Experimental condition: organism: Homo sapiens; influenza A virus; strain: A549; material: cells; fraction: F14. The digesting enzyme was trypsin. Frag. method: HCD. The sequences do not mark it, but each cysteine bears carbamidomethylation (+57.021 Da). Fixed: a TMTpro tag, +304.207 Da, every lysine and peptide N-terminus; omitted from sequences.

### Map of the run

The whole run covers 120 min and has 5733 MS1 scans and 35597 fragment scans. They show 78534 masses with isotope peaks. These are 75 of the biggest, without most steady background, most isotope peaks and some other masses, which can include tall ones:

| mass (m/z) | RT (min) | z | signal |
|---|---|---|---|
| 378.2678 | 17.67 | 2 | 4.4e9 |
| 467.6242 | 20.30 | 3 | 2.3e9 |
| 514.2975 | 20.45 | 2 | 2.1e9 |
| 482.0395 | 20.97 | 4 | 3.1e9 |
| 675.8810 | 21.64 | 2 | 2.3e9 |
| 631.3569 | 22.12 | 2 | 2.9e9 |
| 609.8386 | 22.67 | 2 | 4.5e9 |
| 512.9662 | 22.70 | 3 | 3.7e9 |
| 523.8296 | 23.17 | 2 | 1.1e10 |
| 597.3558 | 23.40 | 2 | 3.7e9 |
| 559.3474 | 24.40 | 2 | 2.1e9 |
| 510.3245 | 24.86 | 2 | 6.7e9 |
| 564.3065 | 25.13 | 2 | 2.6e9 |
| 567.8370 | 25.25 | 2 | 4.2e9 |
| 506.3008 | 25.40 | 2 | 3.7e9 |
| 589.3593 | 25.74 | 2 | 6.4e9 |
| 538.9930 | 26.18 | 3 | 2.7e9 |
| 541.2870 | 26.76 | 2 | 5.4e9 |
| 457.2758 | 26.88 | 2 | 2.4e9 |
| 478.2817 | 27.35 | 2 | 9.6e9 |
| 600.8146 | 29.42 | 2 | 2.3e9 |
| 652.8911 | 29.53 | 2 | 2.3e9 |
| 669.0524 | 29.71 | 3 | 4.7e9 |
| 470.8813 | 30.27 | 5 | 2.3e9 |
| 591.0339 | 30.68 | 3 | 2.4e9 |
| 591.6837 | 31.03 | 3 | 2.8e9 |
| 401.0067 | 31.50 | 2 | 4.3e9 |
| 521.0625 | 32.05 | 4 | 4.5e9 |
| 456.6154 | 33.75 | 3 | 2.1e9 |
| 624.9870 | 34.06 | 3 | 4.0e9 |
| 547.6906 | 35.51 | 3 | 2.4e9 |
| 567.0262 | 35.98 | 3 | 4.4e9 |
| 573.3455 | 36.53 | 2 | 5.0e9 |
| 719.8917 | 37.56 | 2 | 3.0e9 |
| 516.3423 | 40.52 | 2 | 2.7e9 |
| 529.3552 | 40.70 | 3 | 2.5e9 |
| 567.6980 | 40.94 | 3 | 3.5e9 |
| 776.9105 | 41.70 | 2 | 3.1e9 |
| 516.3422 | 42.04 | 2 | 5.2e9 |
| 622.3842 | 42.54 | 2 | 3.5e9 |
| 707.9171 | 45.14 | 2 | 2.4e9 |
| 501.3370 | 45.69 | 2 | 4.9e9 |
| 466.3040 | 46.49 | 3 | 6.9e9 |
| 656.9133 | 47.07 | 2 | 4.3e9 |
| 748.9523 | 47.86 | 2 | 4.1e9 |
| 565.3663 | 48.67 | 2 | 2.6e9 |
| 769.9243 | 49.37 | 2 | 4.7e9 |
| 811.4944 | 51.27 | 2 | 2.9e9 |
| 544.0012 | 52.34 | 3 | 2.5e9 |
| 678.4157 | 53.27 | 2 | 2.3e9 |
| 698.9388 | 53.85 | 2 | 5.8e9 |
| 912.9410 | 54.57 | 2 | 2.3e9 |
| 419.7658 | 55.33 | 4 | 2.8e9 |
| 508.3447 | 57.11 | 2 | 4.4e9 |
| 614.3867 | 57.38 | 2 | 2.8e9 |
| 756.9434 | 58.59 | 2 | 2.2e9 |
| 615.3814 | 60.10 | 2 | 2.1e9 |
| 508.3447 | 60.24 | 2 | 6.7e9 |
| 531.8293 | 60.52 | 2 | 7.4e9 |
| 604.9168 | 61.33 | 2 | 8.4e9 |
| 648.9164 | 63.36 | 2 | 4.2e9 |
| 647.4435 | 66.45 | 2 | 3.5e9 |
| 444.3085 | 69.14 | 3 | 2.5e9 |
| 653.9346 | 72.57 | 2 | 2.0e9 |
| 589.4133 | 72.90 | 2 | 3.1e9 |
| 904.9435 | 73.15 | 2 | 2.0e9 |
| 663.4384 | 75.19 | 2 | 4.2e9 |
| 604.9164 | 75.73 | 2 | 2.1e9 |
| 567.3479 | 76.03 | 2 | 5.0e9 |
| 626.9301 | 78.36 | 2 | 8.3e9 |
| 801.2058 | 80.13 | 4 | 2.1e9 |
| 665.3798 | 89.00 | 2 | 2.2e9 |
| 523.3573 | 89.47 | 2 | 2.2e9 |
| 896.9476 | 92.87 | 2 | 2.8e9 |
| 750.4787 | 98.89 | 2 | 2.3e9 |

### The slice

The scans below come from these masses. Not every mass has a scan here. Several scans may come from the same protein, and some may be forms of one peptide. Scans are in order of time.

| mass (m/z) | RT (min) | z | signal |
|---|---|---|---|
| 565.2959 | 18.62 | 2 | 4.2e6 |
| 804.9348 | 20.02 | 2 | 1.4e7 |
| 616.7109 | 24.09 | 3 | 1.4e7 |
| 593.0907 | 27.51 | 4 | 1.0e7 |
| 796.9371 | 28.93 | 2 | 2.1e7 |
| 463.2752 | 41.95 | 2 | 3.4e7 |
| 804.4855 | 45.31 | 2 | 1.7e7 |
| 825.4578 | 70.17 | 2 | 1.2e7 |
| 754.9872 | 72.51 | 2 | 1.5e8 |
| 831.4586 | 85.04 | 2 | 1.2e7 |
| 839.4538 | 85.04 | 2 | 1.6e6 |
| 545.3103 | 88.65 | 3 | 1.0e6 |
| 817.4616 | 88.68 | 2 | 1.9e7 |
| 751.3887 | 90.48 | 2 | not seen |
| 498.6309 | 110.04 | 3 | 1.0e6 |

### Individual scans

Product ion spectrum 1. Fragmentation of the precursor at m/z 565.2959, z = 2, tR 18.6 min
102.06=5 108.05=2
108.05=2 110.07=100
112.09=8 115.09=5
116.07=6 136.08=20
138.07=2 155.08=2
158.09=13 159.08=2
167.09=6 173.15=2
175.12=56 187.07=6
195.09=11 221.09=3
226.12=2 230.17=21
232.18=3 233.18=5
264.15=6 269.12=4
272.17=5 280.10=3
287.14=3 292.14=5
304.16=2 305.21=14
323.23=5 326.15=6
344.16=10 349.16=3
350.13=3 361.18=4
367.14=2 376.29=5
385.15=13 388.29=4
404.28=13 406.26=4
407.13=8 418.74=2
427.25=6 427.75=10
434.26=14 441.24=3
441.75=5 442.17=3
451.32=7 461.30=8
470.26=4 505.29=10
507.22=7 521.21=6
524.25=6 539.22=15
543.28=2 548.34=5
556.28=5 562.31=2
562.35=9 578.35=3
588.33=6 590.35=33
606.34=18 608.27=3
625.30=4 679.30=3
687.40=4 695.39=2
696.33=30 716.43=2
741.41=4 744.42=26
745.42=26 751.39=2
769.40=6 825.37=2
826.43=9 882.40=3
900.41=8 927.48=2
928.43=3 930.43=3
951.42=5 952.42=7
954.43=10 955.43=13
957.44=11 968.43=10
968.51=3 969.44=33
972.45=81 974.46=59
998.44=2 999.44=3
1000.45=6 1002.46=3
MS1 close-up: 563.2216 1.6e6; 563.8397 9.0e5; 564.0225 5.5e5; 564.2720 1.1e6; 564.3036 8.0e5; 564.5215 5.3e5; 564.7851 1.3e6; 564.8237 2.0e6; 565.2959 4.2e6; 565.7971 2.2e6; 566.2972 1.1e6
Top hit: EATYGER (99%)
Marked peaks:
175.12,y1
304.16,y2
361.18,y3
524.25,y4
625.30,y5
696.33,y6
434.26,b1
505.29,b2
606.34,b3
769.40,b4
826.43,b5
158.09,y1-NH3
287.14,y2-NH3
344.16,y3-NH3
507.22,y4-NH3
608.27,y5-NH3
679.30,y6-NH3
588.33,b3-H2O
751.39,b4-H2O
406.26,a1
578.35,a3
741.41,a4
556.28,p-H2O(2+)
350.13,int. YGE
102.06,imm(E)
112.09,imm(R-NH3)
136.08,imm(Y)
305.21,tag ion

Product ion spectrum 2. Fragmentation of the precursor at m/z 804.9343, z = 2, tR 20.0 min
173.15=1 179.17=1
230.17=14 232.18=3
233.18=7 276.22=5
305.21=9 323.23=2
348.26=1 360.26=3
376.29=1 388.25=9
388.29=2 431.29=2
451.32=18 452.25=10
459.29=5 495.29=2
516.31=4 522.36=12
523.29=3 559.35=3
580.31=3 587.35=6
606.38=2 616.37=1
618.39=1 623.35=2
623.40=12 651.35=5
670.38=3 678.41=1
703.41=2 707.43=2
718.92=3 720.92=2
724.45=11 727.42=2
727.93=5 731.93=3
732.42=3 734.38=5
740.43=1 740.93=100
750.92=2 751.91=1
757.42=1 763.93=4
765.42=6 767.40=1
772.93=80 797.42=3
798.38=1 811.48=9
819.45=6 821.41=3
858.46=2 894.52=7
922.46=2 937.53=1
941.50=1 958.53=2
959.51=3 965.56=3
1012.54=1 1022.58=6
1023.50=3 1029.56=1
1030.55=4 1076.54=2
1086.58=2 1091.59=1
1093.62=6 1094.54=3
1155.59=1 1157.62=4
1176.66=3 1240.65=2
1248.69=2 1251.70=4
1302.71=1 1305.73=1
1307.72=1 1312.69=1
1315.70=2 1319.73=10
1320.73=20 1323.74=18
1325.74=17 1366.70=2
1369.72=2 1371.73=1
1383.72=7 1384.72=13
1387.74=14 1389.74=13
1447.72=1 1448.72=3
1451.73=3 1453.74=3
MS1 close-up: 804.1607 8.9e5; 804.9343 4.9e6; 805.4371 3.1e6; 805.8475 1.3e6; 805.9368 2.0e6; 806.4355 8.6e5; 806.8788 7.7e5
Top hit: M[Oxidation]AGAM[Oxidation]STTAK (99%)
Marked peaks:
451.32,y1
522.36,y2
623.40,y3
724.45,y4
811.48,y5
958.53,y6
1029.56,y7
1086.58,y8
1157.62,y9
452.25,b1
523.29,b2
580.31,b3
651.35,b4
798.38,b5
606.38,y3-NH3
707.43,y4-NH3
894.52,y6-CH4SO
941.50,y6-NH3
965.56,y7-CH4SO
1022.58,y8-CH4SO
1093.62,y9-CH4SO
459.29,b2-CH4SO
516.31,b3-CH4SO
587.35,b4-CH4SO
734.38,b5-CH4SO
821.41,b6-CH4SO
922.46,b7-CH4SO
1023.50,b8-CH4SO
495.29,a2
623.35,a4
772.93,p-CH4SO(2+)
305.21,tag ion

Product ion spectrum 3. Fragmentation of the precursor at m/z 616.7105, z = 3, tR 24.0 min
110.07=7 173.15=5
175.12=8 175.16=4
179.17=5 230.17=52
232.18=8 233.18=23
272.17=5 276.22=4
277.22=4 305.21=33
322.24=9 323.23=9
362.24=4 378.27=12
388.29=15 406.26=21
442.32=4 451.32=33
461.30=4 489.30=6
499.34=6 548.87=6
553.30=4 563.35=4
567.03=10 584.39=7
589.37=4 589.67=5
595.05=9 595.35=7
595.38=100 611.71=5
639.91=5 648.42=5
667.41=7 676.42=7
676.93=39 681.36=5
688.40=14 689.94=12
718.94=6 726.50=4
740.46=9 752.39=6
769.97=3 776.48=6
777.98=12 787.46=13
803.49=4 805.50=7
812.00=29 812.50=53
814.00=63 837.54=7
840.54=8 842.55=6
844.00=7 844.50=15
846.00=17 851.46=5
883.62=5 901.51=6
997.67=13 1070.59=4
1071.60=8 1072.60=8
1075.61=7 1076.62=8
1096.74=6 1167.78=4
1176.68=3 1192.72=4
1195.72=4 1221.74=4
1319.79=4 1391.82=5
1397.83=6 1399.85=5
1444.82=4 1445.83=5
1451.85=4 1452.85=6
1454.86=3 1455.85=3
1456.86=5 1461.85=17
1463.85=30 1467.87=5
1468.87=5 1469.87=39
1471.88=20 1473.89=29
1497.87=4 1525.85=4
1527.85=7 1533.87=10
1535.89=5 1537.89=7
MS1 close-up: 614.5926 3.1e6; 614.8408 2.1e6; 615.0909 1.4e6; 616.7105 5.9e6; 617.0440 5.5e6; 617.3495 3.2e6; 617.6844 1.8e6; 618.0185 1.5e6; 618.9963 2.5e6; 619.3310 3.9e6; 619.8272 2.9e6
Top hit: TM[Oxidation]QAVNKK (90%)
Marked peaks:
451.32,y1
883.62,y2
442.32,y2(2+)
997.67,y3
499.34,y3(2+)
1096.74,y4
548.87,y4(2+)
1167.78,y5
584.39,y5(2+)
648.42,y6(2+)
406.26,b1
553.30,b2
681.36,b3
752.39,b4
851.46,b5
639.91,y6-NH3(2+)
489.30,b2-CH4SO
688.40,b4-CH4SO
787.46,b5-CH4SO
901.51,b6-CH4SO
378.27,a1
595.38,p-CH4SO(3+)
305.21,tag ion

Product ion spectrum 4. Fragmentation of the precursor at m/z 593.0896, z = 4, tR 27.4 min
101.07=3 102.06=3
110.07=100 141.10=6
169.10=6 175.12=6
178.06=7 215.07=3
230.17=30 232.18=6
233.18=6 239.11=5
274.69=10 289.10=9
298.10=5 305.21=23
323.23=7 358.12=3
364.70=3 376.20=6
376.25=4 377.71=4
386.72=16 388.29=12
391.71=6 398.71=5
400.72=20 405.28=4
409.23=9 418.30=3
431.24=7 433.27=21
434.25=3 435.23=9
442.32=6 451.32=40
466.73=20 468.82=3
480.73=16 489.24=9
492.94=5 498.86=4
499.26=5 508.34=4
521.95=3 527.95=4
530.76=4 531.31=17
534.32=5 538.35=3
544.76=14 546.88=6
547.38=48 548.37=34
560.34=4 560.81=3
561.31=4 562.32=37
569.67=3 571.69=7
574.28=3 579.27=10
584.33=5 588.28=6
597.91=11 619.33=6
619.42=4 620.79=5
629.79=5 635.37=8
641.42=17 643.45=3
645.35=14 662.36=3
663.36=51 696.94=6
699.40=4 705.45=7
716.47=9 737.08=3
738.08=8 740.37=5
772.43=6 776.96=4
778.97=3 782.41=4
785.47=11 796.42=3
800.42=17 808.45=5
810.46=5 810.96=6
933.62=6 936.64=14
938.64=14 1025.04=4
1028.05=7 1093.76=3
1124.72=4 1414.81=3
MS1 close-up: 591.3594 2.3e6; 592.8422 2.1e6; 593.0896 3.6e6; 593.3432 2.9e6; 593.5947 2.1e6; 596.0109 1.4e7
Top hit: QETHCQSTPLKK (99%)
Marked peaks:
451.32,y1
442.32,y2(2+)
498.86,y3(2+)
1093.76,y4
547.38,y4(2+)
597.91,y5(2+)
641.42,y6(2+)
705.45,y7(2+)
785.47,y8(2+)
569.67,y9(3+)
433.27,b1
562.32,b2
663.36,b3
800.42,b4
400.72,b4(2+)
480.73,b5(2+)
544.76,b6(2+)
588.28,b7(2+)
696.94,y7-NH3(2+)
776.96,y8-NH3(2+)
645.35,b3-H2O
782.41,b4-H2O
391.71,b4-H2O(2+)
579.27,b7-H2O(2+)
629.79,b8-H2O(2+)
405.28,a1
534.32,a2
635.37,a3
772.43,a4
239.11,int. TH
289.10,int. CQ
298.10,int. HC
643.45,int. PLK
101.07,imm(Q)
102.06,imm(E)
110.07,imm(H)
305.21,tag ion

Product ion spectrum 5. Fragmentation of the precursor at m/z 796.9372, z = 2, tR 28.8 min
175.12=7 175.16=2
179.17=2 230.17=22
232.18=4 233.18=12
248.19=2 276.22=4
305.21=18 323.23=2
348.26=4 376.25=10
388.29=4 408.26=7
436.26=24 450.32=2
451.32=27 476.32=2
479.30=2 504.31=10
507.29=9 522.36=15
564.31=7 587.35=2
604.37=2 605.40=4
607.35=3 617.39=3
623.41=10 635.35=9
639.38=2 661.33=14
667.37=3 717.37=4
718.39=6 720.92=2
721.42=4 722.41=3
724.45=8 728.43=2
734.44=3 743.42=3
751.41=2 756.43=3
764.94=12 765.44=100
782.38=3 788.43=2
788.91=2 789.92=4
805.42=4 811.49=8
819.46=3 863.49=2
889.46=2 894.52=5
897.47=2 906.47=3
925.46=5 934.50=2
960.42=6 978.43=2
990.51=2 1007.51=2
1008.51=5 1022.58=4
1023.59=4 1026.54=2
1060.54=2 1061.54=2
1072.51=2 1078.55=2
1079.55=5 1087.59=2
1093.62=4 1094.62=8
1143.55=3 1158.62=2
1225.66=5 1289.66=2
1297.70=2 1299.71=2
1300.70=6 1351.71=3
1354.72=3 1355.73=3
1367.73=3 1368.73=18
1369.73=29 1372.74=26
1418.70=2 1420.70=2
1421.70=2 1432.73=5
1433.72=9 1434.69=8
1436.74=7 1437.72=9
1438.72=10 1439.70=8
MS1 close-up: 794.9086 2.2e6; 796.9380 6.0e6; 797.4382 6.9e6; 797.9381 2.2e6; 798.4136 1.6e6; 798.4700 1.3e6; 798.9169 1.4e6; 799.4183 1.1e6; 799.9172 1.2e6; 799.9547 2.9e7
Against scan 2, this peptide measures about 15.99 Da lighter. The peaks in common include that scan's y1, y2, y3, y4 and y5. Shifted by that mass: scan 2's b1 to 436.26, b2 to 507.29, b3 to 564.31, b4 to 635.35, b5 to 782.38.
Top hit: MAGAM[Oxidation]STTAK (99%)
Marked peaks:
451.32,y1
522.36,y2
623.41,y3
724.45,y4
811.49,y5
436.26,b1
507.29,b2
564.31,b3
635.35,b4
782.38,b5
605.40,y3-H2O
894.52,y6-CH4SO
1022.58,y8-CH4SO
1093.62,y9-CH4SO
718.39,b5-CH4SO
805.42,b6-CH4SO
906.47,b7-CH4SO
1007.51,b8-CH4SO
1078.55,b9-CH4SO
408.26,a1
479.30,a2
607.35,a4
764.94,p-CH4SO(2+)
788.43,p-NH3(2+)
305.21,tag ion
1023.59,y8-CH4SO iso1

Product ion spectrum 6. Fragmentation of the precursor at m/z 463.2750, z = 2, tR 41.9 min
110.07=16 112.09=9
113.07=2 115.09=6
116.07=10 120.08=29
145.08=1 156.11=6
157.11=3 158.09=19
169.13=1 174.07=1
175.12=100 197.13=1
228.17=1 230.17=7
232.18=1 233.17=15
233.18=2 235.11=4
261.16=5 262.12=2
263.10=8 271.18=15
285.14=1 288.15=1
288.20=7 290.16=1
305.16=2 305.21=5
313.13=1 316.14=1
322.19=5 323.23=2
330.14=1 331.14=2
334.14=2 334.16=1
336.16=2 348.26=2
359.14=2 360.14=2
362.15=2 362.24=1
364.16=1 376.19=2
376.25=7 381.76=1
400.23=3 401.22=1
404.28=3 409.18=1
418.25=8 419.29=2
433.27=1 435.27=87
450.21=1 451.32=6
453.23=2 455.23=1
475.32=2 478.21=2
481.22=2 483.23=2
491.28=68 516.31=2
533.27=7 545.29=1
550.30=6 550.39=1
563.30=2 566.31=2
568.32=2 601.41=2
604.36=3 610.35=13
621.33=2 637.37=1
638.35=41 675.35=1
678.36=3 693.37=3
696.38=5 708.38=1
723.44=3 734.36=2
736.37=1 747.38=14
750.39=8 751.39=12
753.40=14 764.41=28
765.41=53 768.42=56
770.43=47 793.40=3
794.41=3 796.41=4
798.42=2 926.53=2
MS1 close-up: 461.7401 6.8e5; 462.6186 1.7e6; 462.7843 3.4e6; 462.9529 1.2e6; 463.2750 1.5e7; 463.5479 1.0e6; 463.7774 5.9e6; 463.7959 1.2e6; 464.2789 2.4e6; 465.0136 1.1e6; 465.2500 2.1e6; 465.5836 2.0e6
Top hit: none found

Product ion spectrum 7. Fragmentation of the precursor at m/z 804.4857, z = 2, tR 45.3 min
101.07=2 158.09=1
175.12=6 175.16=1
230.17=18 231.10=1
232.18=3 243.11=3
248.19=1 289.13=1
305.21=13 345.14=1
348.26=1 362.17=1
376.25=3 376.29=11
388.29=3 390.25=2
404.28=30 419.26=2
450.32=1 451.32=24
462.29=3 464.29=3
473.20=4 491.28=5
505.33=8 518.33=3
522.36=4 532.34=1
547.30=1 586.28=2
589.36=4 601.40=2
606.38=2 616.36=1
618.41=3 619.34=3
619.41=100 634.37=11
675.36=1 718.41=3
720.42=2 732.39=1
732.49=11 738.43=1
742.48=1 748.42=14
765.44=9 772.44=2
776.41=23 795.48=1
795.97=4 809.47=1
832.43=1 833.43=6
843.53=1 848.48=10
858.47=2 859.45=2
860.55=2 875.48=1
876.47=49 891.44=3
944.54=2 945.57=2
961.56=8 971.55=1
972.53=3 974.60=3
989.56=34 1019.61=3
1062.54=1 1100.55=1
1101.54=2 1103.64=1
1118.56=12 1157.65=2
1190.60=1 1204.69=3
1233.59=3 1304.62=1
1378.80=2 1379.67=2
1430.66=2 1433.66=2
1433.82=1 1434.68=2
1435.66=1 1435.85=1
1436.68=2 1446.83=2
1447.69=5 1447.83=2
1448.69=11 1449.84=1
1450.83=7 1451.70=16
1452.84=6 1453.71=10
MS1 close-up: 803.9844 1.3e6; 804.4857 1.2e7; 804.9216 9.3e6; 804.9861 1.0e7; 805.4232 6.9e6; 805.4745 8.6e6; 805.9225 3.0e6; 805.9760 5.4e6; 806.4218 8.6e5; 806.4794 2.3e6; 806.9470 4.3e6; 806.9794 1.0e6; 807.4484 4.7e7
Top hit: VTENQIPAK (99%)
Marked peaks:
451.32,y1
522.36,y2
619.41,y3
732.49,y4
860.55,y5
974.60,y6
1103.64,y7
1204.69,y8
404.28,b1
505.33,b2
634.37,b3
748.42,b4
876.47,b5
989.56,b6
1157.65,b8
601.40,y3-H2O
843.53,y5-NH3
616.36,b3-H2O
858.47,b5-H2O
859.45,b5-NH3
971.55,b6-H2O
972.53,b6-NH3
376.29,a1
606.38,a3
720.42,a4
848.48,a5
961.56,a6
795.48,p-H2O(2+)
795.97,p-NH3(2+)
231.10,int. TE
243.11,int. NQ
345.14,int. TEN
473.20,int. TENQ
101.07,imm(Q)
305.21,tag ion

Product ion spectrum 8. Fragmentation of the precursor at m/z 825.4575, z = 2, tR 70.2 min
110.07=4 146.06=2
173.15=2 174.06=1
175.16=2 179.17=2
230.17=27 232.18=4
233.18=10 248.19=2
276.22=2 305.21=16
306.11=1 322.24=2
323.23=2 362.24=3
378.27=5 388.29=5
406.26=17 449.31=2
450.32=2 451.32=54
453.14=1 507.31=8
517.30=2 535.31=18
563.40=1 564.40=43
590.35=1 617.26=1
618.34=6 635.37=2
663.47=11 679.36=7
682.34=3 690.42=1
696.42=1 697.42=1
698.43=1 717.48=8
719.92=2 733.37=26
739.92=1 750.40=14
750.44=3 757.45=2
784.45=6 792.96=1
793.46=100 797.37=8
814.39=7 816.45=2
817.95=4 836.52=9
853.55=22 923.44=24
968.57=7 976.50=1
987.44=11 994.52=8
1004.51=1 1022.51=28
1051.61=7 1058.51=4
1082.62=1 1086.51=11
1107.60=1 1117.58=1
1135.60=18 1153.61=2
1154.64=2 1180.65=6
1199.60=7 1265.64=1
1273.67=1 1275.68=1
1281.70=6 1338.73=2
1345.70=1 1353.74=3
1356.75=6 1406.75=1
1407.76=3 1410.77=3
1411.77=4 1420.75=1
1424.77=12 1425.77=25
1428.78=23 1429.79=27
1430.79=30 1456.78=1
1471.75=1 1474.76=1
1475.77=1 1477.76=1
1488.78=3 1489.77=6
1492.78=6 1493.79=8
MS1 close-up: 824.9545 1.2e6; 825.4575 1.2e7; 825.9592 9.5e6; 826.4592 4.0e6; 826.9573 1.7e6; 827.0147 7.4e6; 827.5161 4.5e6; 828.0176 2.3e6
Top hit: TEM[Oxidation]DW[Trp->Kynurenin]VLK (90%)
Marked peaks:
451.32,y1
564.40,y2
663.47,y3
853.55,y4
968.57,y5
406.26,b1
535.31,b2
682.34,b3
797.37,b4
987.44,b5
1086.51,b6
1199.60,b7
836.52,y4-NH3
1051.61,y6-CH4SO
1180.65,y7-CH4SO
517.30,b2-H2O
618.34,b3-CH4SO
733.37,b4-CH4SO
923.44,b5-CH4SO
1022.51,b6-CH4SO
1135.60,b7-CH4SO
378.27,a1
507.31,a2
1058.51,a6
793.46,p-CH4SO(2+)
816.45,p-H2O(2+)
453.14,int. M[Oxidation]DW[Trp->Kynurenin]
305.21,tag ion

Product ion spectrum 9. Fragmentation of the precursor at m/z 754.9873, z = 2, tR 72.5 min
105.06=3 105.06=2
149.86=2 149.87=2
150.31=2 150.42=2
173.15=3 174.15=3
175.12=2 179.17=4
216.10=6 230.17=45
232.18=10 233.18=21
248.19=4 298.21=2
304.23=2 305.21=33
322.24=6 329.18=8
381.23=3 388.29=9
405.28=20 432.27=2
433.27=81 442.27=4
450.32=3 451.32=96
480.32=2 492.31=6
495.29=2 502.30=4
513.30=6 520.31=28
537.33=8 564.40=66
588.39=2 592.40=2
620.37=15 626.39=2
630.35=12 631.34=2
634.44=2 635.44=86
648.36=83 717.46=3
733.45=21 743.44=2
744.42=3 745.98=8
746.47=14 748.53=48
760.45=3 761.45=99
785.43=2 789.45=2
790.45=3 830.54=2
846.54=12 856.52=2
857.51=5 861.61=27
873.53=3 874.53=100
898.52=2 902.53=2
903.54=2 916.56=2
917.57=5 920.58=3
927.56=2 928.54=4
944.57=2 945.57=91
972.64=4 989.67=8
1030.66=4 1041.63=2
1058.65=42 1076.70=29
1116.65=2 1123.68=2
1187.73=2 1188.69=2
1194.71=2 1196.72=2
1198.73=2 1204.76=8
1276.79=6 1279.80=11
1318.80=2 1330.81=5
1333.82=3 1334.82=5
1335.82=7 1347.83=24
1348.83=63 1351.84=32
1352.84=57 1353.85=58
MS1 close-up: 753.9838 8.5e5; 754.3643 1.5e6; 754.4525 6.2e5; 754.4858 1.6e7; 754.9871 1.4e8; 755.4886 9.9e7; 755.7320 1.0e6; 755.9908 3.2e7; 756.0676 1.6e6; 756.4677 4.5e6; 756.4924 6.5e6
Top hit: QSQLLALK (99%)
Marked peaks:
451.32,y1
564.40,y2
635.44,y3
748.53,y4
861.61,y5
989.67,y6
1076.70,y7
433.27,b1
520.31,b2
648.36,b3
761.45,b4
874.53,b5
945.57,b6
1058.65,b7
972.64,y6-NH3
502.30,b2-H2O
630.35,b3-H2O
631.34,b3-NH3
743.44,b4-H2O
744.42,b4-NH3
856.52,b5-H2O
857.51,b5-NH3
927.56,b6-H2O
928.54,b6-NH3
1041.63,b7-NH3
405.28,a1
492.31,a2
620.37,a3
733.45,a4
846.54,a5
917.57,a6
1030.66,a7
745.98,p-H2O(2+)
746.47,p-NH3(2+)
216.10,int. SQ
298.21,int. LLA
329.18,int. SQL
442.27,int. SQLL
305.21,tag ion

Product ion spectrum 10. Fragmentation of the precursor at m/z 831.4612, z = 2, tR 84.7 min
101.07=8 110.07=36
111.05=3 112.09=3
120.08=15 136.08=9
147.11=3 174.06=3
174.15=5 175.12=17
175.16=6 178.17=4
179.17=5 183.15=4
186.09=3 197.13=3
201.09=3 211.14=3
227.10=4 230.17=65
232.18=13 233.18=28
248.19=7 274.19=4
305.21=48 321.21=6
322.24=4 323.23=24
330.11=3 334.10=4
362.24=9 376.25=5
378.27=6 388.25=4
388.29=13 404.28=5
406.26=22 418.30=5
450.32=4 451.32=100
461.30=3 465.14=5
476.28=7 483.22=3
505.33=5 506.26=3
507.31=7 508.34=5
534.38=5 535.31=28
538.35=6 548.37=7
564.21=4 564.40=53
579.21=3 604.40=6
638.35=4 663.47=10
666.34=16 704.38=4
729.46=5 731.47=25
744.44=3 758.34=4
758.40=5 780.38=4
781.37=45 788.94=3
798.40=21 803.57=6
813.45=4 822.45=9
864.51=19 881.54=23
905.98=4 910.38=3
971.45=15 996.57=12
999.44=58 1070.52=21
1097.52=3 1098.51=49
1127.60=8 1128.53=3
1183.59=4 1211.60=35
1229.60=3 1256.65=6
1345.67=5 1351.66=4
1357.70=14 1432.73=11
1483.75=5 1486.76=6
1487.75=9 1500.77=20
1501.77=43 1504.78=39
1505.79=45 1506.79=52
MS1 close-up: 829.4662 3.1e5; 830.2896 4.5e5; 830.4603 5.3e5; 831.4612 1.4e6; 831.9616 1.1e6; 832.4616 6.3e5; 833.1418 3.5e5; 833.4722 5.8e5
Against scan 8, this peptide measures about 12.01 Da heavier. Recurring here: scan 8's b1, b2, y1, y2 and y3. Shifted by that mass: scan 8's b5 to 999.44, b6 to 1098.51, b7 to 1211.60.
Top hit: TEMDW[Dioxidation]VLK (90%)
Marked peaks:
451.32,y1
564.40,y2
663.47,y3
881.54,y4
996.57,y5
1127.60,y6
1256.65,y7
406.26,b1
535.31,b2
666.34,b3
781.37,b4
999.44,b5
1098.51,b6
1211.60,b7
864.51,y4-NH3
378.27,a1
507.31,a2
638.35,a3
971.45,a5
1070.52,a6
822.45,p-H2O(2+)
465.14,int. MDW[Dioxidation]
564.21,int. MDW[Dioxidation]V
305.21,tag ion

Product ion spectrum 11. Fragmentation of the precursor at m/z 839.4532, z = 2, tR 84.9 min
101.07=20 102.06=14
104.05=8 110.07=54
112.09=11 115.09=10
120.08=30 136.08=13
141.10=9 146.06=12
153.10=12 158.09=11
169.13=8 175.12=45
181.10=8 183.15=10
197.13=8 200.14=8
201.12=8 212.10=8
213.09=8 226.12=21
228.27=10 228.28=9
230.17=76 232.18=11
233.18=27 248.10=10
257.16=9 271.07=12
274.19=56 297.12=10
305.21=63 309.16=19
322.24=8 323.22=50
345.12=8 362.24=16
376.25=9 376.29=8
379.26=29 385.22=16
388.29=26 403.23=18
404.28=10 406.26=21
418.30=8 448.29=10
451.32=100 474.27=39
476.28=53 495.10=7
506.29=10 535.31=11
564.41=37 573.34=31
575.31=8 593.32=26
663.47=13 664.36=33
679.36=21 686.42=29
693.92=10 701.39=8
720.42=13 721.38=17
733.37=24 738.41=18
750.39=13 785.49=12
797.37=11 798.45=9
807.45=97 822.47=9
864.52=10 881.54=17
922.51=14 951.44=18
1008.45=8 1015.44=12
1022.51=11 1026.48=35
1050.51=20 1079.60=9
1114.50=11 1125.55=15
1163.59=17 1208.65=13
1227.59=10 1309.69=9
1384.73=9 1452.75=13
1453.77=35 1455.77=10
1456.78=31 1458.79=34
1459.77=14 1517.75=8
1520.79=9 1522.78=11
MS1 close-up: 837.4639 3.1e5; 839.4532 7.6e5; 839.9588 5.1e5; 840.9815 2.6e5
Top hit: TEM[Oxidation]DW[Dioxidation]VLK (40%)
Marked peaks:
451.32,y1
564.41,y2
663.47,y3
881.54,y4
406.26,b1
535.31,b2
797.37,b4
1015.44,b5
1114.50,b6
1227.59,b7
864.52,y4-NH3
1079.60,y6-CH4SO
1208.65,y7-CH4SO
733.37,b4-CH4SO
951.44,b5-CH4SO
1050.51,b6-CH4SO
1163.59,b7-CH4SO
807.45,p-CH4SO(2+)
102.06,imm(E)
104.05,imm(M)
305.21,tag ion

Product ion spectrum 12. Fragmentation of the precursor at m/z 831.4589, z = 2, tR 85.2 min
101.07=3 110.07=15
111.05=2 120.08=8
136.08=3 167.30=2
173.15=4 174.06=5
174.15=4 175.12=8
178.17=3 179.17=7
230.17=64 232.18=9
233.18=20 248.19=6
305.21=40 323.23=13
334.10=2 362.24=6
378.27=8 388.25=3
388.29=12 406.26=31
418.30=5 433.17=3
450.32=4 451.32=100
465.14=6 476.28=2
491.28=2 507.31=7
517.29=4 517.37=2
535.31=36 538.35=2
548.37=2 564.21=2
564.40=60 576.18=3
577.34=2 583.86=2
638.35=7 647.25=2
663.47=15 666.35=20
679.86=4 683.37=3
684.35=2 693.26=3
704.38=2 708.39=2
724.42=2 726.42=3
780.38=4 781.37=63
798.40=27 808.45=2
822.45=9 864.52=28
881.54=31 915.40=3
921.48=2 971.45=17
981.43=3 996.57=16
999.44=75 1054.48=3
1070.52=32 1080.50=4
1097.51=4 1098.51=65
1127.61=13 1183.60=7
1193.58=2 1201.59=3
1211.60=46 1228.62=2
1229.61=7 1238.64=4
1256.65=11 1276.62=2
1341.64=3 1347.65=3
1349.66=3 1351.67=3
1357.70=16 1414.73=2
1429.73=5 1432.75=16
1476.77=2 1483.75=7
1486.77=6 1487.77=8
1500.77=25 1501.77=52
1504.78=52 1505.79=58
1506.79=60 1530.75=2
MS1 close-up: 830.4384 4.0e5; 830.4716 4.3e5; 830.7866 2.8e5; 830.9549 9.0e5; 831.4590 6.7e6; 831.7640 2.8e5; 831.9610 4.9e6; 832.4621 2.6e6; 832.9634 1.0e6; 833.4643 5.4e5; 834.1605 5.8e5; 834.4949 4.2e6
Same precursor as scan 10. Recurring here: that scan's b7, y1, y2, y3, y4, y5, y6 and y7.
Top hit: TEMDW[Dioxidation]VLK (90%)
Marked peaks:
451.32,y1
564.40,y2
663.47,y3
881.54,y4
996.57,y5
1127.61,y6
1256.65,y7
406.26,b1
535.31,b2
666.35,b3
781.37,b4
999.44,b5
1098.51,b6
1211.60,b7
864.52,y4-NH3
1238.64,y7-H2O
517.29,b2-H2O
981.43,b5-H2O
1080.50,b6-H2O
1193.58,b7-H2O
378.27,a1
507.31,a2
638.35,a3
971.45,a5
1070.52,a6
1183.60,a7
822.45,p-H2O(2+)
334.10,int. DW[Dioxidation]
433.17,int. DW[Dioxidation]V
465.14,int. MDW[Dioxidation]
564.21,int. MDW[Dioxidation]V
305.21,tag ion

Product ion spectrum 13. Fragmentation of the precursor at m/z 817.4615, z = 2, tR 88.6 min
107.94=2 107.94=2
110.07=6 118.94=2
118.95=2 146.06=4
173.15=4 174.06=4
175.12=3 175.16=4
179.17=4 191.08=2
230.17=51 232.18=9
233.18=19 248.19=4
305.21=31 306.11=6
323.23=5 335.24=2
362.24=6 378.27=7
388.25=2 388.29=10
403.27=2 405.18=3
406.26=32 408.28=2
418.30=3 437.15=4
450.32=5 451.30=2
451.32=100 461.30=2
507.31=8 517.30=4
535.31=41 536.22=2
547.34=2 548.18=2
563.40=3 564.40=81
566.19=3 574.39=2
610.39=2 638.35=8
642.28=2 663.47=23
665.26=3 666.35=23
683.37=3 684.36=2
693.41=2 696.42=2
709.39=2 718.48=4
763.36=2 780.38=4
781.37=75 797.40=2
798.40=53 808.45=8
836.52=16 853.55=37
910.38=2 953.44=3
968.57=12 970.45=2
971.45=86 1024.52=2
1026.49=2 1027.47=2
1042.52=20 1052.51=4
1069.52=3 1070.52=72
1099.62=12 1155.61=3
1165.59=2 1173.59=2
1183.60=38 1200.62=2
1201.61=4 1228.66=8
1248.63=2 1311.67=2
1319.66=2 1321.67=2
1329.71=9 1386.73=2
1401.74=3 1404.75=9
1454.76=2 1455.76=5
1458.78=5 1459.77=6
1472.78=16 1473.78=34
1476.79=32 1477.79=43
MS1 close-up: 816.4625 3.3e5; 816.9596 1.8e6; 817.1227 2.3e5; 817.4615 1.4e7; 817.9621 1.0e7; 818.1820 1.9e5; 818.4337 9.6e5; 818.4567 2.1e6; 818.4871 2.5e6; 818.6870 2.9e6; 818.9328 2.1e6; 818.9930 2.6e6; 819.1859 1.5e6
Against scan 8, the neutral mass is about 15.99 Da lighter. Shared peaks include that scan's b1, b2, y1, y2, y3, y4 and y5. Shifted by that mass: scan 8's b3 to 666.35, b4 to 781.37, b5 to 971.45, b6 to 1070.52, b7 to 1183.60.
Top hit: TEMDW[Trp->Kynurenin]VLK (90%)
Marked peaks:
451.32,y1
564.40,y2
663.47,y3
853.55,y4
968.57,y5
1099.62,y6
1228.66,y7
406.26,b1
535.31,b2
666.35,b3
781.37,b4
971.45,b5
1070.52,b6
1183.60,b7
836.52,y4-NH3
517.30,b2-H2O
763.36,b4-H2O
953.44,b5-H2O
1052.51,b6-H2O
1165.59,b7-H2O
378.27,a1
507.31,a2
638.35,a3
1042.52,a6
1155.61,a7
808.45,p-H2O(2+)
306.11,int. DW[Trp->Kynurenin]
405.18,int. DW[Trp->Kynurenin]V
437.15,int. MDW[Trp->Kynurenin]
536.22,int. MDW[Trp->Kynurenin]V
566.19,int. EMDW[Trp->Kynurenin]
305.21,tag ion

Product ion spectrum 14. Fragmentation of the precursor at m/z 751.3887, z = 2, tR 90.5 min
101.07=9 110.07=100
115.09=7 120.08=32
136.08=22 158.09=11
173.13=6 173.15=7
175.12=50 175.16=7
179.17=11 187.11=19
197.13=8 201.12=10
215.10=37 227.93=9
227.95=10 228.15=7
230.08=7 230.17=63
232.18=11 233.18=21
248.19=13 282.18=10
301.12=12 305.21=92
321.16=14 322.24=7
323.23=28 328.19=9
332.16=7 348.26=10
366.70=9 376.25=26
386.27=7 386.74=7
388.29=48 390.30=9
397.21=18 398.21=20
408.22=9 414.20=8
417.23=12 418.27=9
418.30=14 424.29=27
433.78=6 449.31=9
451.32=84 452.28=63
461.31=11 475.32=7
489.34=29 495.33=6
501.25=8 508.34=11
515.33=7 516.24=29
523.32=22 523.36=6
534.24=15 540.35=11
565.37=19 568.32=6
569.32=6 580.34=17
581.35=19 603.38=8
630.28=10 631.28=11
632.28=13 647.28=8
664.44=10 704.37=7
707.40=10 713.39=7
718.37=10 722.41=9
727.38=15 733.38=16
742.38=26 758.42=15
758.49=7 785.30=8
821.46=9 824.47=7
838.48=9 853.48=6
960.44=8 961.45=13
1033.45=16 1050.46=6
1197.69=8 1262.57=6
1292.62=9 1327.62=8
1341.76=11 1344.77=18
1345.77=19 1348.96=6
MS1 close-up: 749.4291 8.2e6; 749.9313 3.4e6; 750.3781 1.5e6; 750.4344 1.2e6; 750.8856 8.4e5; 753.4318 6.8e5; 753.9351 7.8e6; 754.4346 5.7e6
Top hit: none found

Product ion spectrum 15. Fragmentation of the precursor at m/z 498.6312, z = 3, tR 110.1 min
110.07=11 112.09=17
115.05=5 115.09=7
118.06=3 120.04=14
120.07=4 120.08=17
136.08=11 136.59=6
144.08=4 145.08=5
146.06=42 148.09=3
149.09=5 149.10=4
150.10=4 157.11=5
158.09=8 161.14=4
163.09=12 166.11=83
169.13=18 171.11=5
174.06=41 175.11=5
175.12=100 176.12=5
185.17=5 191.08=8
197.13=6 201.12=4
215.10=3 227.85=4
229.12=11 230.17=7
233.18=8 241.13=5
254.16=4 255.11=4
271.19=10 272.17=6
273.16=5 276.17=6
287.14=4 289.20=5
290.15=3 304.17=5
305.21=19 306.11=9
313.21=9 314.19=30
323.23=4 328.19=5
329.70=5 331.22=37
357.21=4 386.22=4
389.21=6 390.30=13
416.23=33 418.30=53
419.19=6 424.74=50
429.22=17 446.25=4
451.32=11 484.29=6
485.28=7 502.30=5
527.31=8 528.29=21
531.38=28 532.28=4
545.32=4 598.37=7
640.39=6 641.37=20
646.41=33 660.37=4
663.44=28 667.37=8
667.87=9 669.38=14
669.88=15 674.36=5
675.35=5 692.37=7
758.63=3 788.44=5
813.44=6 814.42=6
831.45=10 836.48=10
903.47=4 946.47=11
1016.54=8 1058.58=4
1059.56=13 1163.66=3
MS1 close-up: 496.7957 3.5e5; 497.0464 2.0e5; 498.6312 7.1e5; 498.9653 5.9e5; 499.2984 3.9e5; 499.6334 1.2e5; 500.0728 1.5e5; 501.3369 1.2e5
Top hit: LLDW[Trp->Kynurenin]LVDRR (90%)
Marked peaks:
175.12,y1
331.22,y2
166.11,y2(2+)
446.25,y3
545.32,y4
273.16,y4(2+)
329.70,y5(2+)
424.74,y6(2+)
418.30,b1
531.38,b2
646.41,b3
836.48,b4
1163.66,b7
157.11,y1-H2O
158.09,y1-NH3
313.21,y2-H2O
314.19,y2-NH3
429.22,y3-NH3
527.31,y4-H2O
528.29,y4-NH3
640.39,y5-H2O
641.37,y5-NH3
831.45,y6-NH3
416.23,y6-NH3(2+)
946.47,y7-NH3
1058.58,y8-H2O
1059.56,y8-NH3
390.30,a1
201.12,int. LD-CO
215.10,int. VD
229.12,int. LD
276.17,int. W[Trp->Kynurenin]L-CO
304.17,int. W[Trp->Kynurenin]L
306.11,int. DW[Trp->Kynurenin]
328.19,int. LVD
419.19,int. LDW[Trp->Kynurenin]
484.29,int. LVDR
532.28,int. LDW[Trp->Kynurenin]L
112.09,imm(R-NH3)
305.21,tag ion

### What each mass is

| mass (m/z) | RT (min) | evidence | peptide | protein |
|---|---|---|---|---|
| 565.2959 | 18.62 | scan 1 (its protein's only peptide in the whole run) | EATYGER | RRM2 (rests on one peptide) |
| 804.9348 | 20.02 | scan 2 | M[Oxidation]AGAM[Oxidation]STTAK | CHMP2B |
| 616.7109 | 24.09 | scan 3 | TM[Oxidation]QAVNKK | CHMP2B |
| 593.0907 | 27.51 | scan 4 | QETHCQSTPLKK | ANLN |
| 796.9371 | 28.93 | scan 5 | MAGAM[Oxidation]STTAK | CHMP2B |
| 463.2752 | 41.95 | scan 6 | unknown | - |
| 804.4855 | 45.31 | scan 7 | VTENQIPAK | ANLN |
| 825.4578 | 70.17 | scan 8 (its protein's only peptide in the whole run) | TEM[Oxidation]DW[Trp->Kynurenin]VLK | HNRNPF (rests on one peptide) |
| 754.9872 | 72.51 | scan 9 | QSQLLALK | CDK5RAP3 |
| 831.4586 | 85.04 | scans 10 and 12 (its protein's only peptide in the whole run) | TEMDW[Dioxidation]VLK | HNRNPF (rests on one peptide) |
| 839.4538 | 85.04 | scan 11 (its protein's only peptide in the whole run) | TEM[Oxidation]DW[Dioxidation]VLK (only a guess) | HNRNPF, if the peptide is right (rests on one peptide) |
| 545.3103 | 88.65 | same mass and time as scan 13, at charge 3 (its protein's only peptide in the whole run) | TEMDW[Trp->Kynurenin]VLK | HNRNPF (rests on one peptide) |
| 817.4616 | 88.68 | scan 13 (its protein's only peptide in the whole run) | TEMDW[Trp->Kynurenin]VLK | HNRNPF (rests on one peptide) |
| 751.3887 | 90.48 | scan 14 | unknown | - |
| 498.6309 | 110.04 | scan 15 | LLDW[Trp->Kynurenin]LVDRR | CDK5RAP3 |

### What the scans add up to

- Scans 2, 3 and 5: 2 peptides of Charged multivesicular body protein 2b (CHMP2B, Q9UQN3). These scans cover residues 98-115 of its 213 residues.
- Scans 4 and 7: 2 peptides of Anillin (ANLN, Q9NQW6). These scans cover residues 465-476 and 492-500 of its 1124 residues.
- Scans 9 and 15: 2 peptides of CDK5 regulatory subunit-associated protein 3 (CDK5RAP3, Q96JB5). These scans cover residues 16-24 and 443-450 of its 506 residues.